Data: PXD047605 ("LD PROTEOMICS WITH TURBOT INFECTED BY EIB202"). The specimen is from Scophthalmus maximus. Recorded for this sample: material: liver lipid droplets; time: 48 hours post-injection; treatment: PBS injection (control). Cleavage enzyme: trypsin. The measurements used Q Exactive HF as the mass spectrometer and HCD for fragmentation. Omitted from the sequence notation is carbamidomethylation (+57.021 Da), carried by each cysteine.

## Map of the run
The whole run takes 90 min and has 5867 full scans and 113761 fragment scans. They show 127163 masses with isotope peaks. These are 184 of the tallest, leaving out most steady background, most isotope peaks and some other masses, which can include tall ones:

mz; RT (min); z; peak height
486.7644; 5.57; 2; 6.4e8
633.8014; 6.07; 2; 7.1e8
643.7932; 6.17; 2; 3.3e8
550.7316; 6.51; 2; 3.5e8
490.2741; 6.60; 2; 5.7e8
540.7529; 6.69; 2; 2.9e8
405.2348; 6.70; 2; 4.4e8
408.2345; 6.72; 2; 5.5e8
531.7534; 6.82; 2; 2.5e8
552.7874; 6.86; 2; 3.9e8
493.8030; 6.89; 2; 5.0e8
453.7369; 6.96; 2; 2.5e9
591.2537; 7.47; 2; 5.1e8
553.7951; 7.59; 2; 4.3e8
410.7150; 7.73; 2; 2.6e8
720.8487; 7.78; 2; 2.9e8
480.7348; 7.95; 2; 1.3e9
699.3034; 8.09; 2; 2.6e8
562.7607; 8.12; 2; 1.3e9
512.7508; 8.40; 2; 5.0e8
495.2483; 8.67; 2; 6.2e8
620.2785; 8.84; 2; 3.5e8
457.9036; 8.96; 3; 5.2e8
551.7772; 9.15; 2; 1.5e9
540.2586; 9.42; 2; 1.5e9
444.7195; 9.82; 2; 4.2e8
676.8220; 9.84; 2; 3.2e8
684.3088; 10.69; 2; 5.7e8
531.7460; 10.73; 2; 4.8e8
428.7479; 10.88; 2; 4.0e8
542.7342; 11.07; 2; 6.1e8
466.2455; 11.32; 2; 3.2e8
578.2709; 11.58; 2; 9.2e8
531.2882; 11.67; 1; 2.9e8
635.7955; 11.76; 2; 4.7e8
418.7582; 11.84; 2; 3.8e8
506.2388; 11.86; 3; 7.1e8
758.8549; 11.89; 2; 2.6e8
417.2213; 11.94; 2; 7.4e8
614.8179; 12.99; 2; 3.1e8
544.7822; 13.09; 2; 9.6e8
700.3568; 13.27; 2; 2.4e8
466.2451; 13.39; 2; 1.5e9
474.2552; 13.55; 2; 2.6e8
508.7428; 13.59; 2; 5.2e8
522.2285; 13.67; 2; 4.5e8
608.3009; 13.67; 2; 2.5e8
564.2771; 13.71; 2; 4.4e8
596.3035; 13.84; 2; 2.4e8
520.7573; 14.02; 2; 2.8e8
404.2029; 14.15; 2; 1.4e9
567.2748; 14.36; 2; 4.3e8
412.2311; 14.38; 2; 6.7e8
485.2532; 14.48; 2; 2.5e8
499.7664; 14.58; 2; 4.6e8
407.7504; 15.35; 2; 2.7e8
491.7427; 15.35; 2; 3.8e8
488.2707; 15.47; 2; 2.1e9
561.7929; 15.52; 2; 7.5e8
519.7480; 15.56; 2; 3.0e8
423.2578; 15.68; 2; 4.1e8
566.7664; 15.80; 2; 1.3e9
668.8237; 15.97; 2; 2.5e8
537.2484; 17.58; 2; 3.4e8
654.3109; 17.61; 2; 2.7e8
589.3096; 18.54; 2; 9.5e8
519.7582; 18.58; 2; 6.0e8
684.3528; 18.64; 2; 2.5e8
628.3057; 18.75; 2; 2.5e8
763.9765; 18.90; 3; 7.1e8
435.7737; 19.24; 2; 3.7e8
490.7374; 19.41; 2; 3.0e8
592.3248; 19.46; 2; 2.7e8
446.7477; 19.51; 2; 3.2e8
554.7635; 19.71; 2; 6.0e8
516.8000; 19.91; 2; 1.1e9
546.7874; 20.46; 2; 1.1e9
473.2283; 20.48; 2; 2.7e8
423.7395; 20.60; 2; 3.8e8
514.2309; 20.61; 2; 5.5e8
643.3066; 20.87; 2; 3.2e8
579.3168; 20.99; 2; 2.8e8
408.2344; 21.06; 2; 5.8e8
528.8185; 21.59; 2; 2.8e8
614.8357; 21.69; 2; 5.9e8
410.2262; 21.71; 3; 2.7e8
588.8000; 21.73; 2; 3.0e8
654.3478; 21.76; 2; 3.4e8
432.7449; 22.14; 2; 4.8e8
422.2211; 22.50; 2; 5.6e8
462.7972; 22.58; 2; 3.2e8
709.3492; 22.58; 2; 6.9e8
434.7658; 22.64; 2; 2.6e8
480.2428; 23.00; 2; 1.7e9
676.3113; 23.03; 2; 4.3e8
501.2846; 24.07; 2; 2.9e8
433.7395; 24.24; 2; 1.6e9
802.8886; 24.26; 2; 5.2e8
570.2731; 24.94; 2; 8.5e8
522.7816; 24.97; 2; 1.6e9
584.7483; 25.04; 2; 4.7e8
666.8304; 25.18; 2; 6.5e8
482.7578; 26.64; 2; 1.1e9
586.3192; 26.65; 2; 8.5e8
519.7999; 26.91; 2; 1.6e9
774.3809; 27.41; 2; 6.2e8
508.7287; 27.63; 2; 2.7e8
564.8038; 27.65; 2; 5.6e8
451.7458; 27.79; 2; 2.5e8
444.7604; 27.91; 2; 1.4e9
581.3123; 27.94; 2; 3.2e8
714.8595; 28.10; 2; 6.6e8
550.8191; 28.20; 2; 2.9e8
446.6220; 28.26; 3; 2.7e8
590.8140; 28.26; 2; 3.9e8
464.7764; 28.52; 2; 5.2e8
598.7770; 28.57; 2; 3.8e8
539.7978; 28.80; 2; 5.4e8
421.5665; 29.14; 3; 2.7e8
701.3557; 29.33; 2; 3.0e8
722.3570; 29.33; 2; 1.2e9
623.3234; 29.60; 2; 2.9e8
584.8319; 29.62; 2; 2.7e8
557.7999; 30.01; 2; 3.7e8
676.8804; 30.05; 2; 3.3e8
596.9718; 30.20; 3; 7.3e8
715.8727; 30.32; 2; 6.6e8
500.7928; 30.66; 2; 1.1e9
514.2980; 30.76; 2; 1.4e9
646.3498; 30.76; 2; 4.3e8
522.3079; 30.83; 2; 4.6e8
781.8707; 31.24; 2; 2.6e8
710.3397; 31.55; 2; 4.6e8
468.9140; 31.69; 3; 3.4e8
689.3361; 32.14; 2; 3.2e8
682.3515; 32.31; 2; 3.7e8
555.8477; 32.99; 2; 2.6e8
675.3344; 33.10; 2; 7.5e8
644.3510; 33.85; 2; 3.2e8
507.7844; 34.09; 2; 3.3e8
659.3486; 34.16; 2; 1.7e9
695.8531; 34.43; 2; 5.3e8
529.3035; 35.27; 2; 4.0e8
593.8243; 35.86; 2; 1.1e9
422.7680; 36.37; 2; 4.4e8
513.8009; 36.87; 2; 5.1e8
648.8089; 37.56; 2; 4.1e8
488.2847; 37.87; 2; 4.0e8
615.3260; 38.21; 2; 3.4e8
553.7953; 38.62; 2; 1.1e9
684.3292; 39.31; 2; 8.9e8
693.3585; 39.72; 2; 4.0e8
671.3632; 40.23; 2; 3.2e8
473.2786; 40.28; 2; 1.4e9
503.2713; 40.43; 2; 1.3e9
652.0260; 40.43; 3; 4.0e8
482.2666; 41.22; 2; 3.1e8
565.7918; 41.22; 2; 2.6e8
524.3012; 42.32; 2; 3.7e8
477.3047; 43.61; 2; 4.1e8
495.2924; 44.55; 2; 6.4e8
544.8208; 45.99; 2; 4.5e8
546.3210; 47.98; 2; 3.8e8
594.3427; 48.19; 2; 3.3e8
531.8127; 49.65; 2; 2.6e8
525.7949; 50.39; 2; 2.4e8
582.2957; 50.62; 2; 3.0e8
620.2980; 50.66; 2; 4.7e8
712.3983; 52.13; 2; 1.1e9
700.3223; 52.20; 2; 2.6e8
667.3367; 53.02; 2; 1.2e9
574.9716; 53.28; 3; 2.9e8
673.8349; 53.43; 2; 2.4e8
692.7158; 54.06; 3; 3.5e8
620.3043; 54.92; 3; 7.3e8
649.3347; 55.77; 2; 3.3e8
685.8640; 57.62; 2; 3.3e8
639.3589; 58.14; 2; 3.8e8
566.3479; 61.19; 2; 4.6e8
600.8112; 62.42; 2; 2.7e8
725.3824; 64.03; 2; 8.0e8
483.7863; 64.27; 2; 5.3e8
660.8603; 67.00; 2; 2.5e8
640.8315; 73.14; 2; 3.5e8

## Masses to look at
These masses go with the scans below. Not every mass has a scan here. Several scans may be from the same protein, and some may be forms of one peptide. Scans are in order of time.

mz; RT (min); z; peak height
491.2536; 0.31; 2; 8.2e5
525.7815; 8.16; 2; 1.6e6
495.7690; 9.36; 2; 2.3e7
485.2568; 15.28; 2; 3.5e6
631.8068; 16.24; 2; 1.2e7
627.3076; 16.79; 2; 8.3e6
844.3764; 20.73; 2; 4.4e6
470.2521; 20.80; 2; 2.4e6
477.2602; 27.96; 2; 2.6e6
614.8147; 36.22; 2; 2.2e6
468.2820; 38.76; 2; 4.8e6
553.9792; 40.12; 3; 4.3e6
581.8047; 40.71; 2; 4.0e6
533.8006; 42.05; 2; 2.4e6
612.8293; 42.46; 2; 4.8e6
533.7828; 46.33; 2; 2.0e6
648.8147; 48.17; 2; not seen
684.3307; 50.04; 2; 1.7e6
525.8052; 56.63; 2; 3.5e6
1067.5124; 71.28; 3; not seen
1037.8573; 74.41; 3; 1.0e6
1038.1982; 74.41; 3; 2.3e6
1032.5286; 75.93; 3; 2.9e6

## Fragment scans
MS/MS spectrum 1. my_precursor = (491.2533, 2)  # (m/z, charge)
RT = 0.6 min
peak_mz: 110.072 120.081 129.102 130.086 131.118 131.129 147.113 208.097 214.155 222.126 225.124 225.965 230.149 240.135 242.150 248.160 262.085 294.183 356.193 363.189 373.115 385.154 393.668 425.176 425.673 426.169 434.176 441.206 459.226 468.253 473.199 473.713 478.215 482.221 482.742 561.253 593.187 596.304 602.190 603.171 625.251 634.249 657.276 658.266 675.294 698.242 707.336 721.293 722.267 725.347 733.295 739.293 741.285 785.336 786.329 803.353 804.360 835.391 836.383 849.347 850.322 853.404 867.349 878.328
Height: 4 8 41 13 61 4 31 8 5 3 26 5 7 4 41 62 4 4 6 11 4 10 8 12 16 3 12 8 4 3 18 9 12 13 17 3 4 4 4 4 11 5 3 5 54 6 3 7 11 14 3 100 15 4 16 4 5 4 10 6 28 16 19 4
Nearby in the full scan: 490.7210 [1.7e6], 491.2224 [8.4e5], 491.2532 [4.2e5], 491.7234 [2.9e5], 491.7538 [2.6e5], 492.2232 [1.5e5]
What each peak is: 147.113 (y1) | 294.183 (y2) | 596.304 (y5) | 725.347 (y6) | 853.404 (y7) | 835.391 (b7) | 129.102 (y1-H2O) | 130.086 (y1-NH3) | 707.336 (y6-H2O) | 836.383 (y7-NH3) | 240.135 (b2-NH3) | 482.742 (precursor-NH3^2) | 120.081 (imm F)
Plausible peptides:
1. KQEQSSFK	95%
Another precursor seems to contribute: LQNM[Oxidation]DDTK/2 at m/z 490.72, with 242.150 (b2) | 248.160 (y2) | 356.193 (b3) | 363.189 (y3) | 478.215 (y4) | 625.251 (y5) | 739.293 (y6) | 867.349 (y7)

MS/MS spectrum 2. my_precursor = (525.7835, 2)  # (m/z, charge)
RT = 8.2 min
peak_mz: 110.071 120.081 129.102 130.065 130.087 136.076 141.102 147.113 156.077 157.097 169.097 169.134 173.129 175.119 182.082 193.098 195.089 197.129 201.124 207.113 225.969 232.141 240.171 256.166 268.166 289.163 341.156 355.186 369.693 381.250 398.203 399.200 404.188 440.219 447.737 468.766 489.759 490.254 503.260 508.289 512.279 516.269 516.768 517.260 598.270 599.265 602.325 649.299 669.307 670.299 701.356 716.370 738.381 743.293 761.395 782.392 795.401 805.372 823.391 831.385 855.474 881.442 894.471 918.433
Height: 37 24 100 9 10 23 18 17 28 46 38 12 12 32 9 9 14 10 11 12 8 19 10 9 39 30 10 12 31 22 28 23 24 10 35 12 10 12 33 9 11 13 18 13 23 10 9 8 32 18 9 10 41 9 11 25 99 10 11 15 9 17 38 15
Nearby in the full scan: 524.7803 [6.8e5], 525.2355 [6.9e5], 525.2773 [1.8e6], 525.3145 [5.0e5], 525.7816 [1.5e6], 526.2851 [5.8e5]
What each peak is: 147.113 (y1) | 399.200 (y3) | 512.279 (y4) | 738.381 (y6) | 369.693 (y6^2) | 795.401 (y7) | 398.203 (y7^2) | 894.471 (y8) | 447.737 (y8^2) | 157.097 (b2) | 256.166 (b3) | 130.087 (y1-NH3) | 129.102 (a2) | 516.768 (precursor-H2O^2) | 110.071 (imm H)
Plausible peptides:
1. GVVGPEIHDK	99%

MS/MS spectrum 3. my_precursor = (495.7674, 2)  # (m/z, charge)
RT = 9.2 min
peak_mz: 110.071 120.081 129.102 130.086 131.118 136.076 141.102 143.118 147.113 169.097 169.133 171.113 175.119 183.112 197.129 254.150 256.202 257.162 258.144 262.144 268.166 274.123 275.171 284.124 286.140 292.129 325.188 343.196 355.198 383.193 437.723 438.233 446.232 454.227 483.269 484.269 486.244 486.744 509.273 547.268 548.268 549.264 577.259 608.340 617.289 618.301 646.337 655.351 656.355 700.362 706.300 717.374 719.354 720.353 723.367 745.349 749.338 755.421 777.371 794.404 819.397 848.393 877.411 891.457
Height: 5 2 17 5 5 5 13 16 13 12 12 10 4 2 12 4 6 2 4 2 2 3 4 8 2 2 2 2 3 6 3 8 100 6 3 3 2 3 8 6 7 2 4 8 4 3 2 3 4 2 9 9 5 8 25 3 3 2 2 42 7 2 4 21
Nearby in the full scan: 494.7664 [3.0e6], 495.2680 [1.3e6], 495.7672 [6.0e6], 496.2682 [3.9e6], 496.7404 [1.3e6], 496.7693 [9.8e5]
What each peak is: 147.113 (y1) | 275.171 (y2) | 438.233 (y3) | 509.273 (y4) | 608.340 (y5) | 723.367 (y6) | 794.404 (y7) | 891.457 (y8) | 446.232 (y8^2) | 197.129 (b2) | 268.166 (b3) | 383.193 (b4) | 129.102 (y1-H2O) | 130.086 (y1-NH3) | 257.162 (y2-H2O) | 258.144 (y2-NH3) | 777.371 (y7-NH3) | 437.723 (y8-NH3^2) | 169.133 (a2) | 355.198 (a4) | 141.102 (internal-PA-CO) | 143.118 (internal-VA-CO) | 169.097 (internal-PA) | 171.113 (internal-VA) | 284.124 (internal-PAD) | 286.140 (internal-ADV) | 292.129 (internal-YQ) | 454.227 (internal-PADVA) | 617.289 (internal-PADVAY) | 136.076 (imm Y)
Plausible peptides:
1. VPADVAYQK	99%

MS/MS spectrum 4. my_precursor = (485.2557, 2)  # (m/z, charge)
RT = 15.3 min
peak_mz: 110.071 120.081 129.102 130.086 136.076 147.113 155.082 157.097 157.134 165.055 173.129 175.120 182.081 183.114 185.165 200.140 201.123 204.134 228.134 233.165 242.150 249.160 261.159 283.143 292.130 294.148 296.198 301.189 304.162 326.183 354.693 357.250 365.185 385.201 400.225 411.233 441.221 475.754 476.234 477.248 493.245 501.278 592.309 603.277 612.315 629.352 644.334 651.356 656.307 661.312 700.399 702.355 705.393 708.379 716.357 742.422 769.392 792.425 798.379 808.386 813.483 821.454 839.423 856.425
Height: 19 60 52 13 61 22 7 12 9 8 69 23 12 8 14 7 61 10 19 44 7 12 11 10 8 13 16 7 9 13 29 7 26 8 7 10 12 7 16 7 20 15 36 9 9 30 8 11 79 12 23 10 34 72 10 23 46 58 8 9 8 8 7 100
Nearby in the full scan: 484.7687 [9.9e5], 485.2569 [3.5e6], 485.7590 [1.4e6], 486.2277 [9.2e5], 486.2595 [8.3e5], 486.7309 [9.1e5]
What each peak is: 147.113 (y1) | 294.148 (y2) | 365.185 (y3) | 493.245 (y4) | 656.307 (y5) | 769.392 (y6) | 385.201 (y6^2) | 856.425 (y7) | 201.123 (b2) | 129.102 (y1-H2O) | 130.086 (y1-NH3) | 301.189 (y3-CH4SO) | 592.309 (y5-CH4SO) | 705.393 (y6-CH4SO) | 792.425 (y7-CH4SO) | 183.114 (b2-H2O) | 296.198 (b3-H2O) | 173.129 (a2) | 136.076 (imm Y)
Plausible peptides:
1. ISIYQAM[Oxidation]K	50%
2. LSIYQAM[Oxidation]K	50%

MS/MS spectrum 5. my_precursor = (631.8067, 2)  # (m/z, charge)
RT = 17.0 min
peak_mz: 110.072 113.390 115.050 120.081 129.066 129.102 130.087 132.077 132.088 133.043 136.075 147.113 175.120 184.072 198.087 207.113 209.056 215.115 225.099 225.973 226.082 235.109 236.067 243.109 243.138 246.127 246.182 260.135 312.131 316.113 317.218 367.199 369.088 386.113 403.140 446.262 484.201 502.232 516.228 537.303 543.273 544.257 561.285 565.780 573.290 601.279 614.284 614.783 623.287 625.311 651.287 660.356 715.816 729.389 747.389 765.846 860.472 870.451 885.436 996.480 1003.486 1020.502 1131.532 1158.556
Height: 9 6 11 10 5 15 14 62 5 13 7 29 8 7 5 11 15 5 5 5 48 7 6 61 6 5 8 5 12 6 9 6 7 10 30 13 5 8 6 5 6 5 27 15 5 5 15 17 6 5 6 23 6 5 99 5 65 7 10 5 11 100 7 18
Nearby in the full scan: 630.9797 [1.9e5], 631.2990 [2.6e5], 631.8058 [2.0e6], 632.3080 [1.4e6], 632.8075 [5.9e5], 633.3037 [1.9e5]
What each peak is: 147.113 (y1) | 246.182 (y2) | 317.218 (y3) | 446.262 (y4) | 561.285 (y5) | 660.356 (y6) | 747.389 (y7) | 860.472 (y8) | 1020.502 (y9) | 243.109 (b2) | 403.140 (b3) | 516.228 (b4) | 129.102 (y1-H2O) | 130.087 (y1-NH3) | 543.273 (y5-H2O) | 544.257 (y5-NH3) | 1003.486 (y9-NH3) | 1131.532 (y10-NH3) | 565.780 (y10-H2O^2) | 225.099 (b2-H2O) | 226.082 (b2-NH3) | 386.113 (b3-NH3) | 215.115 (a2) | 623.287 (precursor-NH3^2) | 316.113 (internal-DEA) | 133.043 (imm C(cam))
Plausible peptides:
1. NQCLSVDEAVK	99%

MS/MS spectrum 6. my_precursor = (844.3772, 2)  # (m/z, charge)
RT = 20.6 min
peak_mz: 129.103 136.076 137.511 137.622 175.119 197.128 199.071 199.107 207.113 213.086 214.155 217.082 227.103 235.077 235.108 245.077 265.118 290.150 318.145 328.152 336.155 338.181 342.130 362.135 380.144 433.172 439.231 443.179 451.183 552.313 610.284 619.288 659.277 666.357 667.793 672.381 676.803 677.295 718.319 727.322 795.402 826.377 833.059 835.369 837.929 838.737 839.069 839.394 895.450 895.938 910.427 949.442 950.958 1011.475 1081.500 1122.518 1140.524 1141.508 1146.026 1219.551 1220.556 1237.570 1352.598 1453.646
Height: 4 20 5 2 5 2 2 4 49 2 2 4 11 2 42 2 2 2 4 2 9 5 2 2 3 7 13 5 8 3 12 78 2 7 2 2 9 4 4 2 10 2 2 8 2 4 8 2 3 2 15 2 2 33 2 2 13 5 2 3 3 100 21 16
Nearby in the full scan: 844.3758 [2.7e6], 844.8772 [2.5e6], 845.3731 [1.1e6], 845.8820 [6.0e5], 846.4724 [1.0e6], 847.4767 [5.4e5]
What each peak is: 175.119 (y1) | 338.181 (y2) | 439.231 (y3) | 552.313 (y4) | 666.357 (y5) | 795.402 (y6) | 910.427 (y7) | 1011.475 (y8) | 1140.524 (y9) | 1237.570 (y10) | 619.288 (y10^2) | 1352.598 (y11) | 676.803 (y11^2) | 1453.646 (y12) | 727.322 (y12^2) | 235.108 (b2) | 336.155 (b3) | 451.183 (b4) | 1219.551 (y10-H2O) | 610.284 (y10-H2O^2) | 667.793 (y11-H2O^2) | 718.319 (y12-H2O^2) | 318.145 (b3-H2O) | 433.172 (b4-H2O) | 207.113 (a2) | 835.369 (precursor-H2O^2) | 199.071 (internal-TD-H2O) | 199.107 (internal-PE-CO) | 213.086 (internal-DP) | 217.082 (internal-TD) | 227.103 (internal-PE) | 245.077 (internal-DE) | 265.118 (internal-YT) | 328.152 (internal-PET) | 342.130 (internal-DPE) | 362.135 (internal-YTD-H2O) | 380.144 (internal-YTD) | 443.179 (internal-TDPE) | 136.076 (imm Y) | 1220.556 (y10-H2O isotope)
Plausible peptides:
1. AYTDPETDENITYR	99%

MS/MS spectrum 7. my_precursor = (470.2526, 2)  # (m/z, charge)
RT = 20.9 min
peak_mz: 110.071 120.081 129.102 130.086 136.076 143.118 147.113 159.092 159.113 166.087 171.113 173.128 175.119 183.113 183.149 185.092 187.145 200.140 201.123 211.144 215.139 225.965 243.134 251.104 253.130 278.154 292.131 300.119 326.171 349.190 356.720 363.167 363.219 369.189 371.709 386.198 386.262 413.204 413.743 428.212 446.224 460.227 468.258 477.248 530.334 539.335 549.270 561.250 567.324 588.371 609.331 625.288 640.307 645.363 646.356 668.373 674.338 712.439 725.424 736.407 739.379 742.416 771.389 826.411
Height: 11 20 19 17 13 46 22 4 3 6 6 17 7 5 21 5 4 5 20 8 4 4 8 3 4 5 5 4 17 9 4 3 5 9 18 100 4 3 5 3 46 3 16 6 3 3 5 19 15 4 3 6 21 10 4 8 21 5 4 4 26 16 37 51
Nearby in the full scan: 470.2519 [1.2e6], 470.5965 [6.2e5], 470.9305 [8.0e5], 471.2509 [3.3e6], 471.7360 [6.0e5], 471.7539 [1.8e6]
What each peak is: 147.113 (y1) | 278.154 (y2) | 349.190 (y3) | 477.248 (y4) | 640.307 (y5) | 739.379 (y6) | 826.411 (y7) | 201.123 (b2) | 129.102 (y1-H2O) | 130.086 (y1-NH3) | 183.113 (b2-H2O) | 173.128 (a2) | 363.167 (internal-YQA) | 136.076 (imm Y)
Plausible peptides:
1. ISVYQAMK	99%
Another precursor seems to contribute: GIPLDPSDK/2 at m/z 471.25, with 171.113 (b2) | 446.224 (y4) | 561.250 (y5) | 674.338 (y6) | 771.389 (y7)

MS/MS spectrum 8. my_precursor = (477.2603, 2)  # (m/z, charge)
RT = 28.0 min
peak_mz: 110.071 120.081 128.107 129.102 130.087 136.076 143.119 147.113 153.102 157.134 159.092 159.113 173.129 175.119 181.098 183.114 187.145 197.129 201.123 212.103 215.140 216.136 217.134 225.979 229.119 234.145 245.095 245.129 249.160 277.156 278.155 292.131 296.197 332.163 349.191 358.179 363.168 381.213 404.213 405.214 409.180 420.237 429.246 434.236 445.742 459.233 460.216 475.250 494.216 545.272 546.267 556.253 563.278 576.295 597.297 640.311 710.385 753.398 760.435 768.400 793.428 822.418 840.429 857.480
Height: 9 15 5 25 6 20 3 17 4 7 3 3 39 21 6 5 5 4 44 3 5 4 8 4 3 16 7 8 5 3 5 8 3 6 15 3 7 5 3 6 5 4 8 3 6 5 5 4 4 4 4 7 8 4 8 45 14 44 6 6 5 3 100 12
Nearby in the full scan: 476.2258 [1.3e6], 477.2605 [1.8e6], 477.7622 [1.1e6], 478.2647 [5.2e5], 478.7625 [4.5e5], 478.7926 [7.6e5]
What each peak is: 147.113 (y1) | 278.155 (y2) | 349.191 (y3) | 640.311 (y5) | 753.398 (y6) | 840.429 (y7) | 201.123 (b2) | 129.102 (y1-H2O) | 130.087 (y1-NH3) | 332.163 (y3-NH3) | 822.418 (y7-H2O) | 183.114 (b2-H2O) | 296.197 (b3-H2O) | 173.129 (a2) | 249.160 (internal-IY-CO) | 277.156 (internal-IY) | 292.131 (internal-YQ) | 363.168 (internal-YQA) | 405.214 (internal-IYQ) | 136.076 (imm Y)
Plausible peptides:
1. ISIYQAMK	50%
2. LSIYQAMK	50%

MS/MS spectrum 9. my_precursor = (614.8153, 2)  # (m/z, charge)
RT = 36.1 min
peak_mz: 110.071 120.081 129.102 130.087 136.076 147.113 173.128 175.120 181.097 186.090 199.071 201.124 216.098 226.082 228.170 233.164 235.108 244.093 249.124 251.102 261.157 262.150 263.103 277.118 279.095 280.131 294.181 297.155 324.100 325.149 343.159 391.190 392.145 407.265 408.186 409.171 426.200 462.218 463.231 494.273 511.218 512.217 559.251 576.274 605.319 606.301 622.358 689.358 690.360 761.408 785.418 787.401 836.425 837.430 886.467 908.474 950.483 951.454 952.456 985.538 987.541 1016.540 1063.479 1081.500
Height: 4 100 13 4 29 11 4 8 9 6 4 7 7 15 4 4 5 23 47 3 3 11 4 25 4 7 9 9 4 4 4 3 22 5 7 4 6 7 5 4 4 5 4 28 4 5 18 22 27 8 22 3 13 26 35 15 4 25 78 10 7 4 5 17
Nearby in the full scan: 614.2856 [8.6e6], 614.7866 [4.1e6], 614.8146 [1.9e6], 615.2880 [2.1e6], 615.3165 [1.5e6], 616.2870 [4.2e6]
What each peak is: 147.113 (y1) | 294.181 (y2) | 407.265 (y3) | 622.358 (y5) | 785.418 (y6) | 886.467 (y7) | 985.538 (y8) | 244.093 (b2) | 343.159 (b3) | 129.102 (y1-H2O) | 130.087 (y1-NH3) | 226.082 (b2-H2O) | 325.149 (b3-H2O) | 426.200 (b4-H2O) | 216.098 (a2) | 606.301 (precursor-NH3^2) | 120.081 (imm F) | 136.076 (imm Y)
Plausible peptides:
1. ENVTYSQLFK	99%
Another precursor seems to contribute: FEDFLNAESR/2 at m/z 614.28, with 175.120 (y1) | 262.150 (y2) | 277.118 (b2) | 392.145 (b3) | 576.274 (y5) | 689.358 (y6) | 836.425 (y7) | 951.454 (y8)

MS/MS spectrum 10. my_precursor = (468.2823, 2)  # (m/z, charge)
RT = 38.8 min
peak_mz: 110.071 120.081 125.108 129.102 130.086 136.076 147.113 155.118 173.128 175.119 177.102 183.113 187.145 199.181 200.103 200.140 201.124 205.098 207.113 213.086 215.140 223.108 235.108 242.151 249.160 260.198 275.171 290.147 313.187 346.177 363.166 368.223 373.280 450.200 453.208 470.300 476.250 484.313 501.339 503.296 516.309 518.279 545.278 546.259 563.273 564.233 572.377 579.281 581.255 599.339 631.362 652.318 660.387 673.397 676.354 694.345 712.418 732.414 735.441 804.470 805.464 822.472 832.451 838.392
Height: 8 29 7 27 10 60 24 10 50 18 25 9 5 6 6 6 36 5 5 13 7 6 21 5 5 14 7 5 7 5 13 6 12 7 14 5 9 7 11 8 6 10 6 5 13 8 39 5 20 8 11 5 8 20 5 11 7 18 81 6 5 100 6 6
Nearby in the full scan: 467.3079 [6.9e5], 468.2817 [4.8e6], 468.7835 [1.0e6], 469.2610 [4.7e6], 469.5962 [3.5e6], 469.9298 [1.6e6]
What each peak is: 147.113 (y1) | 260.198 (y2) | 373.280 (y3) | 501.339 (y4) | 572.377 (y5) | 735.441 (y6) | 368.223 (y6^2) | 822.472 (y7) | 201.124 (b2) | 129.102 (y1-H2O) | 130.086 (y1-NH3) | 484.313 (y4-NH3) | 183.113 (b2-H2O) | 346.177 (b3-H2O) | 545.278 (b5-H2O) | 546.259 (b5-NH3) | 173.128 (a2) | 200.103 (internal-AQ) | 207.113 (internal-YA-CO) | 235.108 (internal-YA) | 242.151 (internal-QL) | 313.187 (internal-AQL) | 363.166 (internal-YAQ) | 450.200 (internal-SYAQ) | 476.250 (internal-YAQL) | 136.076 (imm Y)
Plausible peptides:
1. LSYAQLLK	99%

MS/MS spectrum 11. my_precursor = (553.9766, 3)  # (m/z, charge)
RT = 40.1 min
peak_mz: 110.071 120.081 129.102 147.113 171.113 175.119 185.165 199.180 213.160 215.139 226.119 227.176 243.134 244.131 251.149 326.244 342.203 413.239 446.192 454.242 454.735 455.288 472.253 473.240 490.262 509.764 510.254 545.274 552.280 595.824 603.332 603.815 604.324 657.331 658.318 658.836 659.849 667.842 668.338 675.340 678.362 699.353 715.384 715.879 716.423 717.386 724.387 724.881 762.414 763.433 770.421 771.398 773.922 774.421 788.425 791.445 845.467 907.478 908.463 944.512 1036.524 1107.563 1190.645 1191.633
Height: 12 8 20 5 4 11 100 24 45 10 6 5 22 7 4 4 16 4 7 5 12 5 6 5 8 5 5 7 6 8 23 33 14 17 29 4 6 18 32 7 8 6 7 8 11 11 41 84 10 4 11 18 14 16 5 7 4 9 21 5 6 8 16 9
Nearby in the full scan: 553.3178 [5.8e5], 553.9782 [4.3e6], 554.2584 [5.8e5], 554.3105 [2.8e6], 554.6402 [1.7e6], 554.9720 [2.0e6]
What each peak is: 147.113 (y1) | 490.262 (y4) | 716.423 (y6) | 845.467 (y7) | 1190.645 (y10) | 595.824 (y10^2) | 717.386 (y12^2) | 773.922 (y13^2) | 227.176 (b2) | 342.203 (b3) | 944.512 (b8) | 129.102 (y1-H2O) | 472.253 (y4-H2O) | 473.240 (y4-NH3) | 199.180 (a2) | 120.081 (imm F) | 774.421 (y13^2 isotope)
Plausible peptides:
1. IIDKPTFELLQQSK	90%

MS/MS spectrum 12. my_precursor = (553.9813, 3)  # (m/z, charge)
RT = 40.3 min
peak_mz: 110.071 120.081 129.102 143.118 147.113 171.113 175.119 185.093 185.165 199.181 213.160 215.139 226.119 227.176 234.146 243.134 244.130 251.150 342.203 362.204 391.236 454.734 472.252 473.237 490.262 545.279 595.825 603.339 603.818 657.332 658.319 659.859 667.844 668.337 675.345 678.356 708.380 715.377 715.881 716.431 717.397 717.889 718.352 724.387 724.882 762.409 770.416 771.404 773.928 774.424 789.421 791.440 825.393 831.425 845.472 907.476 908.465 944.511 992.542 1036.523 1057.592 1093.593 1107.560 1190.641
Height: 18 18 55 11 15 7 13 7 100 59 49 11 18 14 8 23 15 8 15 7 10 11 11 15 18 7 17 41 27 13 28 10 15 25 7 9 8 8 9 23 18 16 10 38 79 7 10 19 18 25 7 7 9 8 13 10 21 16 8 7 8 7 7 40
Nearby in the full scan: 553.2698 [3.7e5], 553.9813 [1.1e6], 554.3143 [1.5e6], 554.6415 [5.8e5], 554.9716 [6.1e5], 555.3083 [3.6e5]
Same precursor as scan 11 and at about the same time. Shared peaks include scan 11's b8, y1, y4, y6, y7, y10, y10^2 and y13^2.
What each peak is: 147.113 (y1) | 234.146 (y2) | 362.204 (y3) | 490.262 (y4) | 716.431 (y6) | 845.472 (y7) | 992.542 (y8) | 1093.593 (y9) | 1190.641 (y10) | 595.825 (y10^2) | 773.928 (y13^2) | 227.176 (b2) | 342.203 (b3) | 944.511 (b8) | 1057.592 (b9) | 129.102 (y1-H2O) | 472.252 (y4-H2O) | 473.237 (y4-NH3) | 708.380 (y12-H2O^2) | 199.181 (a2) | 120.081 (imm F) | 774.424 (y13^2 isotope)
Plausible peptides:
1. IIDKPTFELLQQSK	99%

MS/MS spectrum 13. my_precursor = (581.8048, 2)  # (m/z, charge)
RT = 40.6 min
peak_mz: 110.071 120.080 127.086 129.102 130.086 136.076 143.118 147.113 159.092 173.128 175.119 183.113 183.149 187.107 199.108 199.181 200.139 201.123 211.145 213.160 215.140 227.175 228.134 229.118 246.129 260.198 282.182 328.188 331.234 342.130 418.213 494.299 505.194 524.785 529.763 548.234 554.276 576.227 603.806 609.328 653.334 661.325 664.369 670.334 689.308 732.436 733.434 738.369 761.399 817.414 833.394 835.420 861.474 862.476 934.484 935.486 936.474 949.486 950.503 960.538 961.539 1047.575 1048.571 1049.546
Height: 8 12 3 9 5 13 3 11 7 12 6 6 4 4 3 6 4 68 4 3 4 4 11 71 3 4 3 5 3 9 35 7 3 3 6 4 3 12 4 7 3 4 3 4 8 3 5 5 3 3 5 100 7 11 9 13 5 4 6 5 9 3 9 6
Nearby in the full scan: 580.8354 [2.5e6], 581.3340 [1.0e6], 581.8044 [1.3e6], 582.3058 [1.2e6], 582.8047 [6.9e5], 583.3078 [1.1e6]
What each peak is: 147.113 (y1) | 260.198 (y2) | 331.234 (y3) | 494.299 (y4) | 609.328 (y5) | 738.369 (y6) | 835.420 (y7) | 418.213 (y7^2) | 934.484 (y8) | 1047.575 (y9) | 229.118 (b2) | 328.188 (b3) | 554.276 (b5) | 129.102 (y1-H2O) | 130.086 (y1-NH3) | 817.414 (y7-H2O) | 201.123 (a2) | 213.160 (internal-LV) | 342.130 (internal-PED) | 505.194 (internal-PEDY) | 576.227 (internal-PEDYA) | 136.076 (imm Y)
Plausible peptides:
1. DLVPEDYALK	99%

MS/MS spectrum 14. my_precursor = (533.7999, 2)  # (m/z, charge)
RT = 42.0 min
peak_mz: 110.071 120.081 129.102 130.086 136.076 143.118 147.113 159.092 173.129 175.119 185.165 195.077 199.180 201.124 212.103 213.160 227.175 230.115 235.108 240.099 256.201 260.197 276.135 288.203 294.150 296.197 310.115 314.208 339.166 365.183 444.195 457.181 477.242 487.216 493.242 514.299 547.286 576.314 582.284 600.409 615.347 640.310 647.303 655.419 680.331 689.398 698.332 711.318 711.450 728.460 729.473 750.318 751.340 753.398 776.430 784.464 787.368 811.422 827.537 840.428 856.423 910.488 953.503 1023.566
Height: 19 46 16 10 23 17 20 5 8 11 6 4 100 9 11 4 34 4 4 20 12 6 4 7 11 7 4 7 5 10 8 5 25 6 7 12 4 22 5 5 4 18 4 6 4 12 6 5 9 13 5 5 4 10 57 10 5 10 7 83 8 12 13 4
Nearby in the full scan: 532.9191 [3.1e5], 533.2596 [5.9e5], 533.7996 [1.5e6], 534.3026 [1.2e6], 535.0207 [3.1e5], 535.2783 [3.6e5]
What each peak is: 147.113 (y1) | 294.150 (y2) | 365.183 (y3) | 493.242 (y4) | 640.310 (y5) | 753.398 (y6) | 840.428 (y7) | 953.503 (y8) | 227.175 (b2) | 314.208 (b3) | 129.102 (y1-H2O) | 130.086 (y1-NH3) | 276.135 (y2-H2O) | 576.314 (y5-CH4SO) | 689.398 (y6-CH4SO) | 776.430 (y7-CH4SO) | 296.197 (b3-H2O) | 199.180 (a2) | 173.129 (internal-IS-CO) | 201.124 (internal-IS) | 120.081 (imm F)
Plausible peptides:
1. IISLFQAM[Oxidation]K	99%

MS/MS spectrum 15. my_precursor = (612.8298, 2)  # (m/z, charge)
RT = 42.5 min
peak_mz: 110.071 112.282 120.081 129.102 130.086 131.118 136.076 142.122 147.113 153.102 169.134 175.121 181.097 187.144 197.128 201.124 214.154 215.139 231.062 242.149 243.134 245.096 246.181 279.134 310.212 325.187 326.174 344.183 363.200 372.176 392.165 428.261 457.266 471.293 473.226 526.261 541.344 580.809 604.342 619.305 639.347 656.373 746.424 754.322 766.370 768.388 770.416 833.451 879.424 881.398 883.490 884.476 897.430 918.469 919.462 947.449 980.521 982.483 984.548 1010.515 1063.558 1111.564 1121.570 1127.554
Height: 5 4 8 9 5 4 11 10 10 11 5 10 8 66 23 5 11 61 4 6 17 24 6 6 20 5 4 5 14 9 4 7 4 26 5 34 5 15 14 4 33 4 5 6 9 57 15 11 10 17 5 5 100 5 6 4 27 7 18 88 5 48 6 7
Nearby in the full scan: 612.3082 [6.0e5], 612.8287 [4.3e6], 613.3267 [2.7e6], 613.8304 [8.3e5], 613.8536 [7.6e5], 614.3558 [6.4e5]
What each peak is: 175.121 (y1) | 363.200 (y3) | 526.261 (y4) | 639.347 (y5) | 768.388 (y6) | 897.430 (y7) | 1010.515 (y8) | 1111.564 (y9) | 215.139 (b2) | 457.266 (b4) | 879.424 (y7-H2O) | 197.128 (b2-H2O) | 310.212 (b3-H2O) | 187.144 (a2) | 243.134 (internal-IE) | 326.174 (internal-TIE-H2O) | 344.183 (internal-TIE) | 372.176 (internal-IEE) | 473.226 (internal-TIEE) | 136.076 (imm Y)
Plausible peptides:
1. ITIEELYSTR	99%

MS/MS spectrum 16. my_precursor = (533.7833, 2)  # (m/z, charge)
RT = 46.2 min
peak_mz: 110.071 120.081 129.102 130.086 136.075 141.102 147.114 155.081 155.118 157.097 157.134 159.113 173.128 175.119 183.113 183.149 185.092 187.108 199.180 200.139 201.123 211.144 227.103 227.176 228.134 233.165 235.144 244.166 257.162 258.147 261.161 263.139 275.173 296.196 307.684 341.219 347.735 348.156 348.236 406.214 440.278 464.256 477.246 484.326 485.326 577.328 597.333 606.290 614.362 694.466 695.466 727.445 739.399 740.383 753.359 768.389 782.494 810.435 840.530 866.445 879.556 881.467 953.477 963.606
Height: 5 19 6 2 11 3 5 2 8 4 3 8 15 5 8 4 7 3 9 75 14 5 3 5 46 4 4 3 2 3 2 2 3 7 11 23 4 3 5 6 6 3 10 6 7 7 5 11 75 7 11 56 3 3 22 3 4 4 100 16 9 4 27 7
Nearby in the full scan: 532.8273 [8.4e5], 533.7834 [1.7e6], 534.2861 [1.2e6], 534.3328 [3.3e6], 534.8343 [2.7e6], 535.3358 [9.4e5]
What each peak is: 147.114 (y1) | 275.173 (y2) | 406.214 (y3) | 477.246 (y4) | 606.290 (y5) | 753.359 (y6) | 866.445 (y7) | 953.477 (y8) | 201.123 (b2) | 129.102 (y1-H2O) | 130.086 (y1-NH3) | 257.162 (y2-H2O) | 258.147 (y2-NH3) | 183.113 (b2-H2O) | 296.196 (b3-H2O) | 173.128 (a2) | 348.156 (internal-FEA) | 120.081 (imm F)
Plausible peptides:
1. ISLFEAMQK	99%

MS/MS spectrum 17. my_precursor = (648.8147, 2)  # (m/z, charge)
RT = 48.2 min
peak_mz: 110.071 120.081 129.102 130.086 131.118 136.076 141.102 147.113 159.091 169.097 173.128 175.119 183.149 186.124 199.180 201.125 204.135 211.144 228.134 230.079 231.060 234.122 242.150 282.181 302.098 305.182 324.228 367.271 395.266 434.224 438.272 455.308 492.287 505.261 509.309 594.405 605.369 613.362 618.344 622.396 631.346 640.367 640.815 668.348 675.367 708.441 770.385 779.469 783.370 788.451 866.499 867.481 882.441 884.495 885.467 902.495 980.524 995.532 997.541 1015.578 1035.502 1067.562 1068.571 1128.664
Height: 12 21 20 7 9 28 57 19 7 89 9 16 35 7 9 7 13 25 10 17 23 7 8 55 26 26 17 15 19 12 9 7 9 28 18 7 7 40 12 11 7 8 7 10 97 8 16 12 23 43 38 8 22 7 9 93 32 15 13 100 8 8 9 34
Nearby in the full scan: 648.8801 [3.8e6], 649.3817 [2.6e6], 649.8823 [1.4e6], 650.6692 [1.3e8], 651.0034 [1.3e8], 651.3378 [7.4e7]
What each peak is: 175.119 (y1) | 770.385 (y6) | 980.524 (y8) | 1067.562 (y9) | 230.079 (b2) | 136.076 (imm Y) | 1068.571 (y9 isotope)
Plausible peptides:
1. NDSPLSYMTLR	90%
Another precursor seems to contribute: APILNIGIAETGK/2 at m/z 648.88, with 147.113 (y1) | 169.097 (b2) | 204.135 (y2) | 282.181 (b3) | 305.182 (y3) | 395.266 (b4) | 434.224 (y4) | 505.261 (y5) | 509.309 (b5) | 618.344 (y6) | 622.396 (b6) | 675.367 (y7) | 788.451 (y8) | 902.495 (y9) | 1015.578 (y10) | 1128.664 (y11)

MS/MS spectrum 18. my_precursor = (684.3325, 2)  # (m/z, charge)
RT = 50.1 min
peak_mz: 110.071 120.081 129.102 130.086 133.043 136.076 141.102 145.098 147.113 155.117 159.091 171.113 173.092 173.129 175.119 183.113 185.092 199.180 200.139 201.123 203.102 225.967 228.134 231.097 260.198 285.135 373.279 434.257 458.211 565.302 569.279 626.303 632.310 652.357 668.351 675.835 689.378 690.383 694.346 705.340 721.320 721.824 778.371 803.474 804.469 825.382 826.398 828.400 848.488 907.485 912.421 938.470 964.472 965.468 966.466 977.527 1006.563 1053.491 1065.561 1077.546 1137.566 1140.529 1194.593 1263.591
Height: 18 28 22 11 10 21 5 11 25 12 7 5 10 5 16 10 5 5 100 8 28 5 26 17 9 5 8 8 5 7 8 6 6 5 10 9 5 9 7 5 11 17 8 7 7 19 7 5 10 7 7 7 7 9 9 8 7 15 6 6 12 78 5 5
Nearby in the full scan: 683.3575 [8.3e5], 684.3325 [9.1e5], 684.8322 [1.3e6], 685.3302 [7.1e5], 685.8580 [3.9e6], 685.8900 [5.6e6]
What each peak is: 147.113 (y1) | 434.257 (y4) | 565.302 (y5) | 694.346 (y6) | 825.382 (y7) | 938.470 (y8) | 1053.491 (y9) | 1140.529 (y10) | 228.134 (b2) | 129.102 (y1-H2O) | 130.086 (y1-NH3) | 200.139 (a2)
Plausible peptides:
1. NISDIMEMTSVK	99%
Another precursor seems to contribute: TECENDFVLIK/2 at m/z 684.32, with 231.097 (b2) | 260.198 (y2) | 373.279 (y3) | 848.488 (y7) | 977.527 (y8) | 1137.566 (y9)

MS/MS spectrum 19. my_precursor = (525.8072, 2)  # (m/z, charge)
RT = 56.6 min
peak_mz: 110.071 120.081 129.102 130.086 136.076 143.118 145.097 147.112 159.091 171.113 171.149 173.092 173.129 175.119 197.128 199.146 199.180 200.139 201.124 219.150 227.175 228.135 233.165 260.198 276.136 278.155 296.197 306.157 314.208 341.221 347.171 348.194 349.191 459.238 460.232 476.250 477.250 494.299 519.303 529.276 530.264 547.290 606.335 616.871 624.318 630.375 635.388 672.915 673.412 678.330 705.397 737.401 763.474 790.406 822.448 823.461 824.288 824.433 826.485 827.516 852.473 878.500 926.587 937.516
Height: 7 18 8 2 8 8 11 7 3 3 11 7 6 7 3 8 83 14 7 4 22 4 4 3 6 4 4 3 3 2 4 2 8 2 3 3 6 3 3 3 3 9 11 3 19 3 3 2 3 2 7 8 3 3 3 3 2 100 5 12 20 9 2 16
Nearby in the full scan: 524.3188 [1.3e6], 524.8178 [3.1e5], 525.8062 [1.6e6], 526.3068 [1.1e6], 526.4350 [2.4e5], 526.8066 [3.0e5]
Compared with scan 14, the neutral mass is about 15.99 Da lighter. The peaks in common include scan 14's b2, b3 and y1. Moved by the same mass: scan 14's y3 to 349.191, y4 to 477.250, y5 to 624.318, y6 to 737.401, y7 to 824.433.
What each peak is: 147.112 (y1) | 278.155 (y2) | 349.191 (y3) | 477.250 (y4) | 624.318 (y5) | 737.401 (y6) | 824.433 (y7) | 937.516 (y8) | 227.175 (b2) | 314.208 (b3) | 129.102 (y1-H2O) | 130.086 (y1-NH3) | 459.238 (y4-H2O) | 296.197 (b3-H2O) | 199.180 (a2) | 173.129 (internal-IS-CO) | 201.124 (internal-IS) | 276.136 (internal-FQ) | 347.171 (internal-FQA) | 348.194 (internal-SLF) | 476.250 (internal-SLFQ) | 120.081 (imm F)
Plausible peptides:
1. IISLFQAMK	99%

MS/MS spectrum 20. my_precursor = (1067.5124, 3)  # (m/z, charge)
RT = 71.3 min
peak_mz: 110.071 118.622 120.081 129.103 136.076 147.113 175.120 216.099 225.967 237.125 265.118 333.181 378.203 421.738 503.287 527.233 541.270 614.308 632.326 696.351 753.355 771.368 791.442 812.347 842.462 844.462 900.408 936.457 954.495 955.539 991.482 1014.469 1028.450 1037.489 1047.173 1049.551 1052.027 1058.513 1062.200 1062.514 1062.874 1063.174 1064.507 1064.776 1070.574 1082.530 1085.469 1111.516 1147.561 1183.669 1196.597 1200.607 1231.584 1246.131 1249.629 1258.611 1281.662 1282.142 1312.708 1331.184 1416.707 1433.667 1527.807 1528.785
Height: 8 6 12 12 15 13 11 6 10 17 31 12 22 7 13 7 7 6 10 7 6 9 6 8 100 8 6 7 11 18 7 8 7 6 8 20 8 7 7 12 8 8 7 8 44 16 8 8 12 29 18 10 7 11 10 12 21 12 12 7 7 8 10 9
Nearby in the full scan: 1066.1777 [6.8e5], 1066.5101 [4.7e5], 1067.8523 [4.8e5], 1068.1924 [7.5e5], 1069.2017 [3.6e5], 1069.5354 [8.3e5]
What each peak is: 147.113 (y1) | 333.181 (y3) | 503.287 (y5) | 632.326 (y6) | 842.462 (y8) | 421.738 (y8^2) | 955.539 (y9) | 1070.574 (y10) | 1183.669 (y11) | 1312.708 (y12) | 1527.807 (y14) | 265.118 (b2) | 378.203 (b3) | 541.270 (b4) | 771.368 (b6) | 900.408 (b7) | 1028.450 (b8) | 129.103 (y1-H2O) | 614.308 (y6-H2O) | 753.355 (b6-H2O) | 1111.516 (b9-H2O) | 237.125 (a2) | 216.099 (internal-QS) | 136.076 (imm Y)
Plausible peptides:
1. TYLYTEEQTQSDLTNTEIDIPIEGLADK	99%

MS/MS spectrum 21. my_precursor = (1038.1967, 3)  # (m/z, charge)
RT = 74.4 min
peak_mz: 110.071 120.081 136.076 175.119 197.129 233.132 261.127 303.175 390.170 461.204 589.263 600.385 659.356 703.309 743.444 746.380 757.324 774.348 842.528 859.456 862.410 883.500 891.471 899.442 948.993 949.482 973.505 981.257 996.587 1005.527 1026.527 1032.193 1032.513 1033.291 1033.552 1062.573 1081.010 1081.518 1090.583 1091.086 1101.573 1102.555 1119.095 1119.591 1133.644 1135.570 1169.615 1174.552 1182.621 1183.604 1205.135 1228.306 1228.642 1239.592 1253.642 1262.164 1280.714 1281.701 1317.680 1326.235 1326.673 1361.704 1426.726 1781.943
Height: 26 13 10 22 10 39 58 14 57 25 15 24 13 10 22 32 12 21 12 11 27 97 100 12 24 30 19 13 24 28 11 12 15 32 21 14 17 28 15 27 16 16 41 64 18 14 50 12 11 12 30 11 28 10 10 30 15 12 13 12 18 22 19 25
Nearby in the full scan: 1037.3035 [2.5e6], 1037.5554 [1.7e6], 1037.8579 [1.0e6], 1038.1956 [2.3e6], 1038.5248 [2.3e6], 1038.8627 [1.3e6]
What each peak is: 175.119 (y1) | 303.175 (y2) | 600.385 (y5) | 883.500 (y8) | 996.587 (y9) | 1133.644 (y10) | 1280.714 (y11) | 1781.943 (y15) | 891.471 (y15^2) | 948.993 (y16^2) | 1005.527 (y17^2) | 1090.583 (y19^2) | 1119.095 (y20^2) | 1169.615 (y21^2) | 1205.135 (y22^2) | 1262.164 (y23^2) | 1361.704 (y25^2) | 261.127 (b2) | 390.170 (b3) | 461.204 (b4) | 589.263 (b5) | 703.309 (b6) | 774.348 (b7) | 1253.642 (y23-NH3^2) | 1317.680 (y24-NH3^2) | 197.129 (b2-CH4SO) | 757.324 (b7-NH3) | 233.132 (a2) | 1032.193 (precursor-NH3^3) | 110.071 (imm H) | 120.081 (imm F) | 1091.086 (y19^2 isotope) | 1119.591 (y20^2 isotope)
Plausible peptides:
1. M[Oxidation]LEAQNATGGIIDPEFQFHLPADIAIQR as its M+1 isotope	99%

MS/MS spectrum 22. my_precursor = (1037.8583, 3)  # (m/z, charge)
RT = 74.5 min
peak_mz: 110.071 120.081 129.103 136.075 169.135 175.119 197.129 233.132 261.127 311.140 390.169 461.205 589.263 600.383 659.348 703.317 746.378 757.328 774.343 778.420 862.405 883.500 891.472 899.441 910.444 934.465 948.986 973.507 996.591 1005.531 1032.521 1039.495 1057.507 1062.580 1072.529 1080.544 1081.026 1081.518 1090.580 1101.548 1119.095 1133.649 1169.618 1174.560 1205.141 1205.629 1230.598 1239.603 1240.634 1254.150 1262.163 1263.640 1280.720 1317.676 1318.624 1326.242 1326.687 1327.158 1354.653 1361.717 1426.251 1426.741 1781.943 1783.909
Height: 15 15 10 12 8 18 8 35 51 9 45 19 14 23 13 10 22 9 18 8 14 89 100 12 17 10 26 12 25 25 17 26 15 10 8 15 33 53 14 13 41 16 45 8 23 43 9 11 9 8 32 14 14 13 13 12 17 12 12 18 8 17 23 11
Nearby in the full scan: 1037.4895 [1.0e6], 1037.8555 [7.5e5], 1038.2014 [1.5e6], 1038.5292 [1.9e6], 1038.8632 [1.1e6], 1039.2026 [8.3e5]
What each peak is: 175.119 (y1) | 600.383 (y5) | 883.500 (y8) | 996.591 (y9) | 1133.649 (y10) | 1280.720 (y11) | 778.420 (y13^2) | 1781.943 (y15) | 891.472 (y15^2) | 948.986 (y16^2) | 1005.531 (y17^2) | 1090.580 (y19^2) | 1119.095 (y20^2) | 1169.618 (y21^2) | 1205.141 (y22^2) | 1262.163 (y23^2) | 1361.717 (y25^2) | 261.127 (b2) | 390.169 (b3) | 461.205 (b4) | 589.263 (b5) | 703.317 (b6) | 774.343 (b7) | 1317.676 (y24-NH3^2) | 197.129 (b2-CH4SO) | 757.328 (b7-NH3) | 233.132 (a2) | 110.071 (imm H) | 120.081 (imm F)
Plausible peptides:
1. M[Oxidation]LEAQNATGGIIDPEFQFHLPADIAIQR	99%

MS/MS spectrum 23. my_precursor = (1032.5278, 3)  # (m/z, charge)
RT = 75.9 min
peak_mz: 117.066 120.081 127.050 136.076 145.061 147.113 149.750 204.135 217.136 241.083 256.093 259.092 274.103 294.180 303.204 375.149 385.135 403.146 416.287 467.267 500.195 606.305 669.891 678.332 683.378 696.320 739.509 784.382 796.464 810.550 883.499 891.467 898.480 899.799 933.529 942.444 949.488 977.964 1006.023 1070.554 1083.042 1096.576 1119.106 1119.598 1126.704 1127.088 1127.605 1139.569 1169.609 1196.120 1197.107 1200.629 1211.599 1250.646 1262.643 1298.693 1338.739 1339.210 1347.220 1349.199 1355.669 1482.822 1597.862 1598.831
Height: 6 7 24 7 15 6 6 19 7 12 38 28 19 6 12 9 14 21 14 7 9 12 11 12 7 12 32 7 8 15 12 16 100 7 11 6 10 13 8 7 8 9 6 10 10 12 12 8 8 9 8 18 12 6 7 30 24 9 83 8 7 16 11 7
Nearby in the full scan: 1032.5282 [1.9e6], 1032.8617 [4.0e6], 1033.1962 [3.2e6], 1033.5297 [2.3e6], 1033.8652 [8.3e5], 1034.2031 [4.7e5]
What each peak is: 147.113 (y1) | 204.135 (y2) | 303.204 (y3) | 416.287 (y4) | 739.509 (y7) | 810.550 (y8) | 669.891 (y13^2) | 1482.822 (y15) | 145.061 (b2) | 274.103 (b3) | 403.146 (b4) | 500.195 (b5) | 696.320 (b7) | 127.050 (b2-H2O) | 256.093 (b3-H2O) | 385.135 (b4-H2O) | 117.066 (a2) | 375.149 (a4) | 294.180 (internal-PPV) | 683.378 (internal-PPVFLE) | 120.081 (imm F) | 136.076 (imm Y)
Plausible peptides:
1. GSEEPPVFLELHYNGSPDSTQAPLLLVGK as its M+1 isotope	90%

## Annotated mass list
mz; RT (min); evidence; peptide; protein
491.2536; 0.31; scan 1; KQEQSSFK; Putative plectin-like (A0A2U9AZA5)
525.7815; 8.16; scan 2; GVVGPEIHDK; Putative plectin-like (A0A2U9AZA5)
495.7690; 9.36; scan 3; VPADVAYQK; Putative plectin-like (A0A2U9AZA5)
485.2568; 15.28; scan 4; ISIYQAM[Oxidation]K (I or L uncertain); Putative plectin-like (A0A2U9AZA5)
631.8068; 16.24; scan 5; NQCLSVDEAVK; Putative plectin-like (A0A2U9AZA5)
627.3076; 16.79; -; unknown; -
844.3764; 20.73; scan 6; AYTDPETDENITYR; Putative plectin-like (A0A2U9AZA5)
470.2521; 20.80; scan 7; ISVYQAMK; Putative plectin-like (A0A2U9AZA5)
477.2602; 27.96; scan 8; ISIYQAMK (I or L uncertain); Putative plectin-like (A0A2U9AZA5)
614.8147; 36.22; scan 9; ENVTYSQLFK; Putative plectin-like (A0A2U9AZA5)
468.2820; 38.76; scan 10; LSYAQLLK; Putative plectin-like (A0A2U9AZA5)
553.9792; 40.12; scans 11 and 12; IIDKPTFELLQQSK; Putative plectin-like (A0A2U9AZA5)
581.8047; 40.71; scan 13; DLVPEDYALK; Putative plectin-like (A0A2U9AZA5)
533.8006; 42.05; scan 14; IISLFQAM[Oxidation]K; Putative plectin-like (A0A2U9AZA5)
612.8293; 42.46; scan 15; ITIEELYSTR; Putative plectin-like (A0A2U9AZA5)
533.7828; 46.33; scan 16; ISLFEAMQK; Putative plectin-like (A0A2U9AZA5)
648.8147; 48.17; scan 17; NDSPLSYMTLR; Putative plectin-like (A0A2U9AZA5)
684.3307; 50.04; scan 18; NISDIMEMTSVK; Putative plectin-like (A0A2U9AZA5)
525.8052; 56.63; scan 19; IISLFQAMK; Putative plectin-like (A0A2U9AZA5)
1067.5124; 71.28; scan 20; TYLYTEEQTQSDLTNTEIDIPIEGLADK; Putative plectin-like (A0A2U9AZA5)
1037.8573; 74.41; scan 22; M[Oxidation]LEAQNATGGIIDPEFQFHLPADIAIQR; Putative plectin-like (A0A2U9AZA5)
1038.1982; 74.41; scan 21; M[Oxidation]LEAQNATGGIIDPEFQFHLPADIAIQR as its M+1 isotope; Putative plectin-like (A0A2U9AZA5)
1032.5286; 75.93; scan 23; GSEEPPVFLELHYNGSPDSTQAPLLLVGK as its M+1 isotope; lap3

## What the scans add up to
- Scans 1, 2, 3, 4, 5, 6, 7, 8, 9, 10, 11, 12, 13, 14, 15, 16, 17, 18, 19, 20, 21 and 22: 18 peptides of Putative plectin-like (SMAX5B_009567, A0A2U9AZA5). These scans cover residues 3165-3174, 3276-3283, 3299-3312, 3346-3353, 3381-3391, 3422-3430, 3460-3468, 3488-3501, 3532-3559, 3610-3620, 3623-3632, 3648-3659, 3679-3686, 3726-3735, 3754-3762, 3764-3801 and 3828-3835 of its 4507 residues.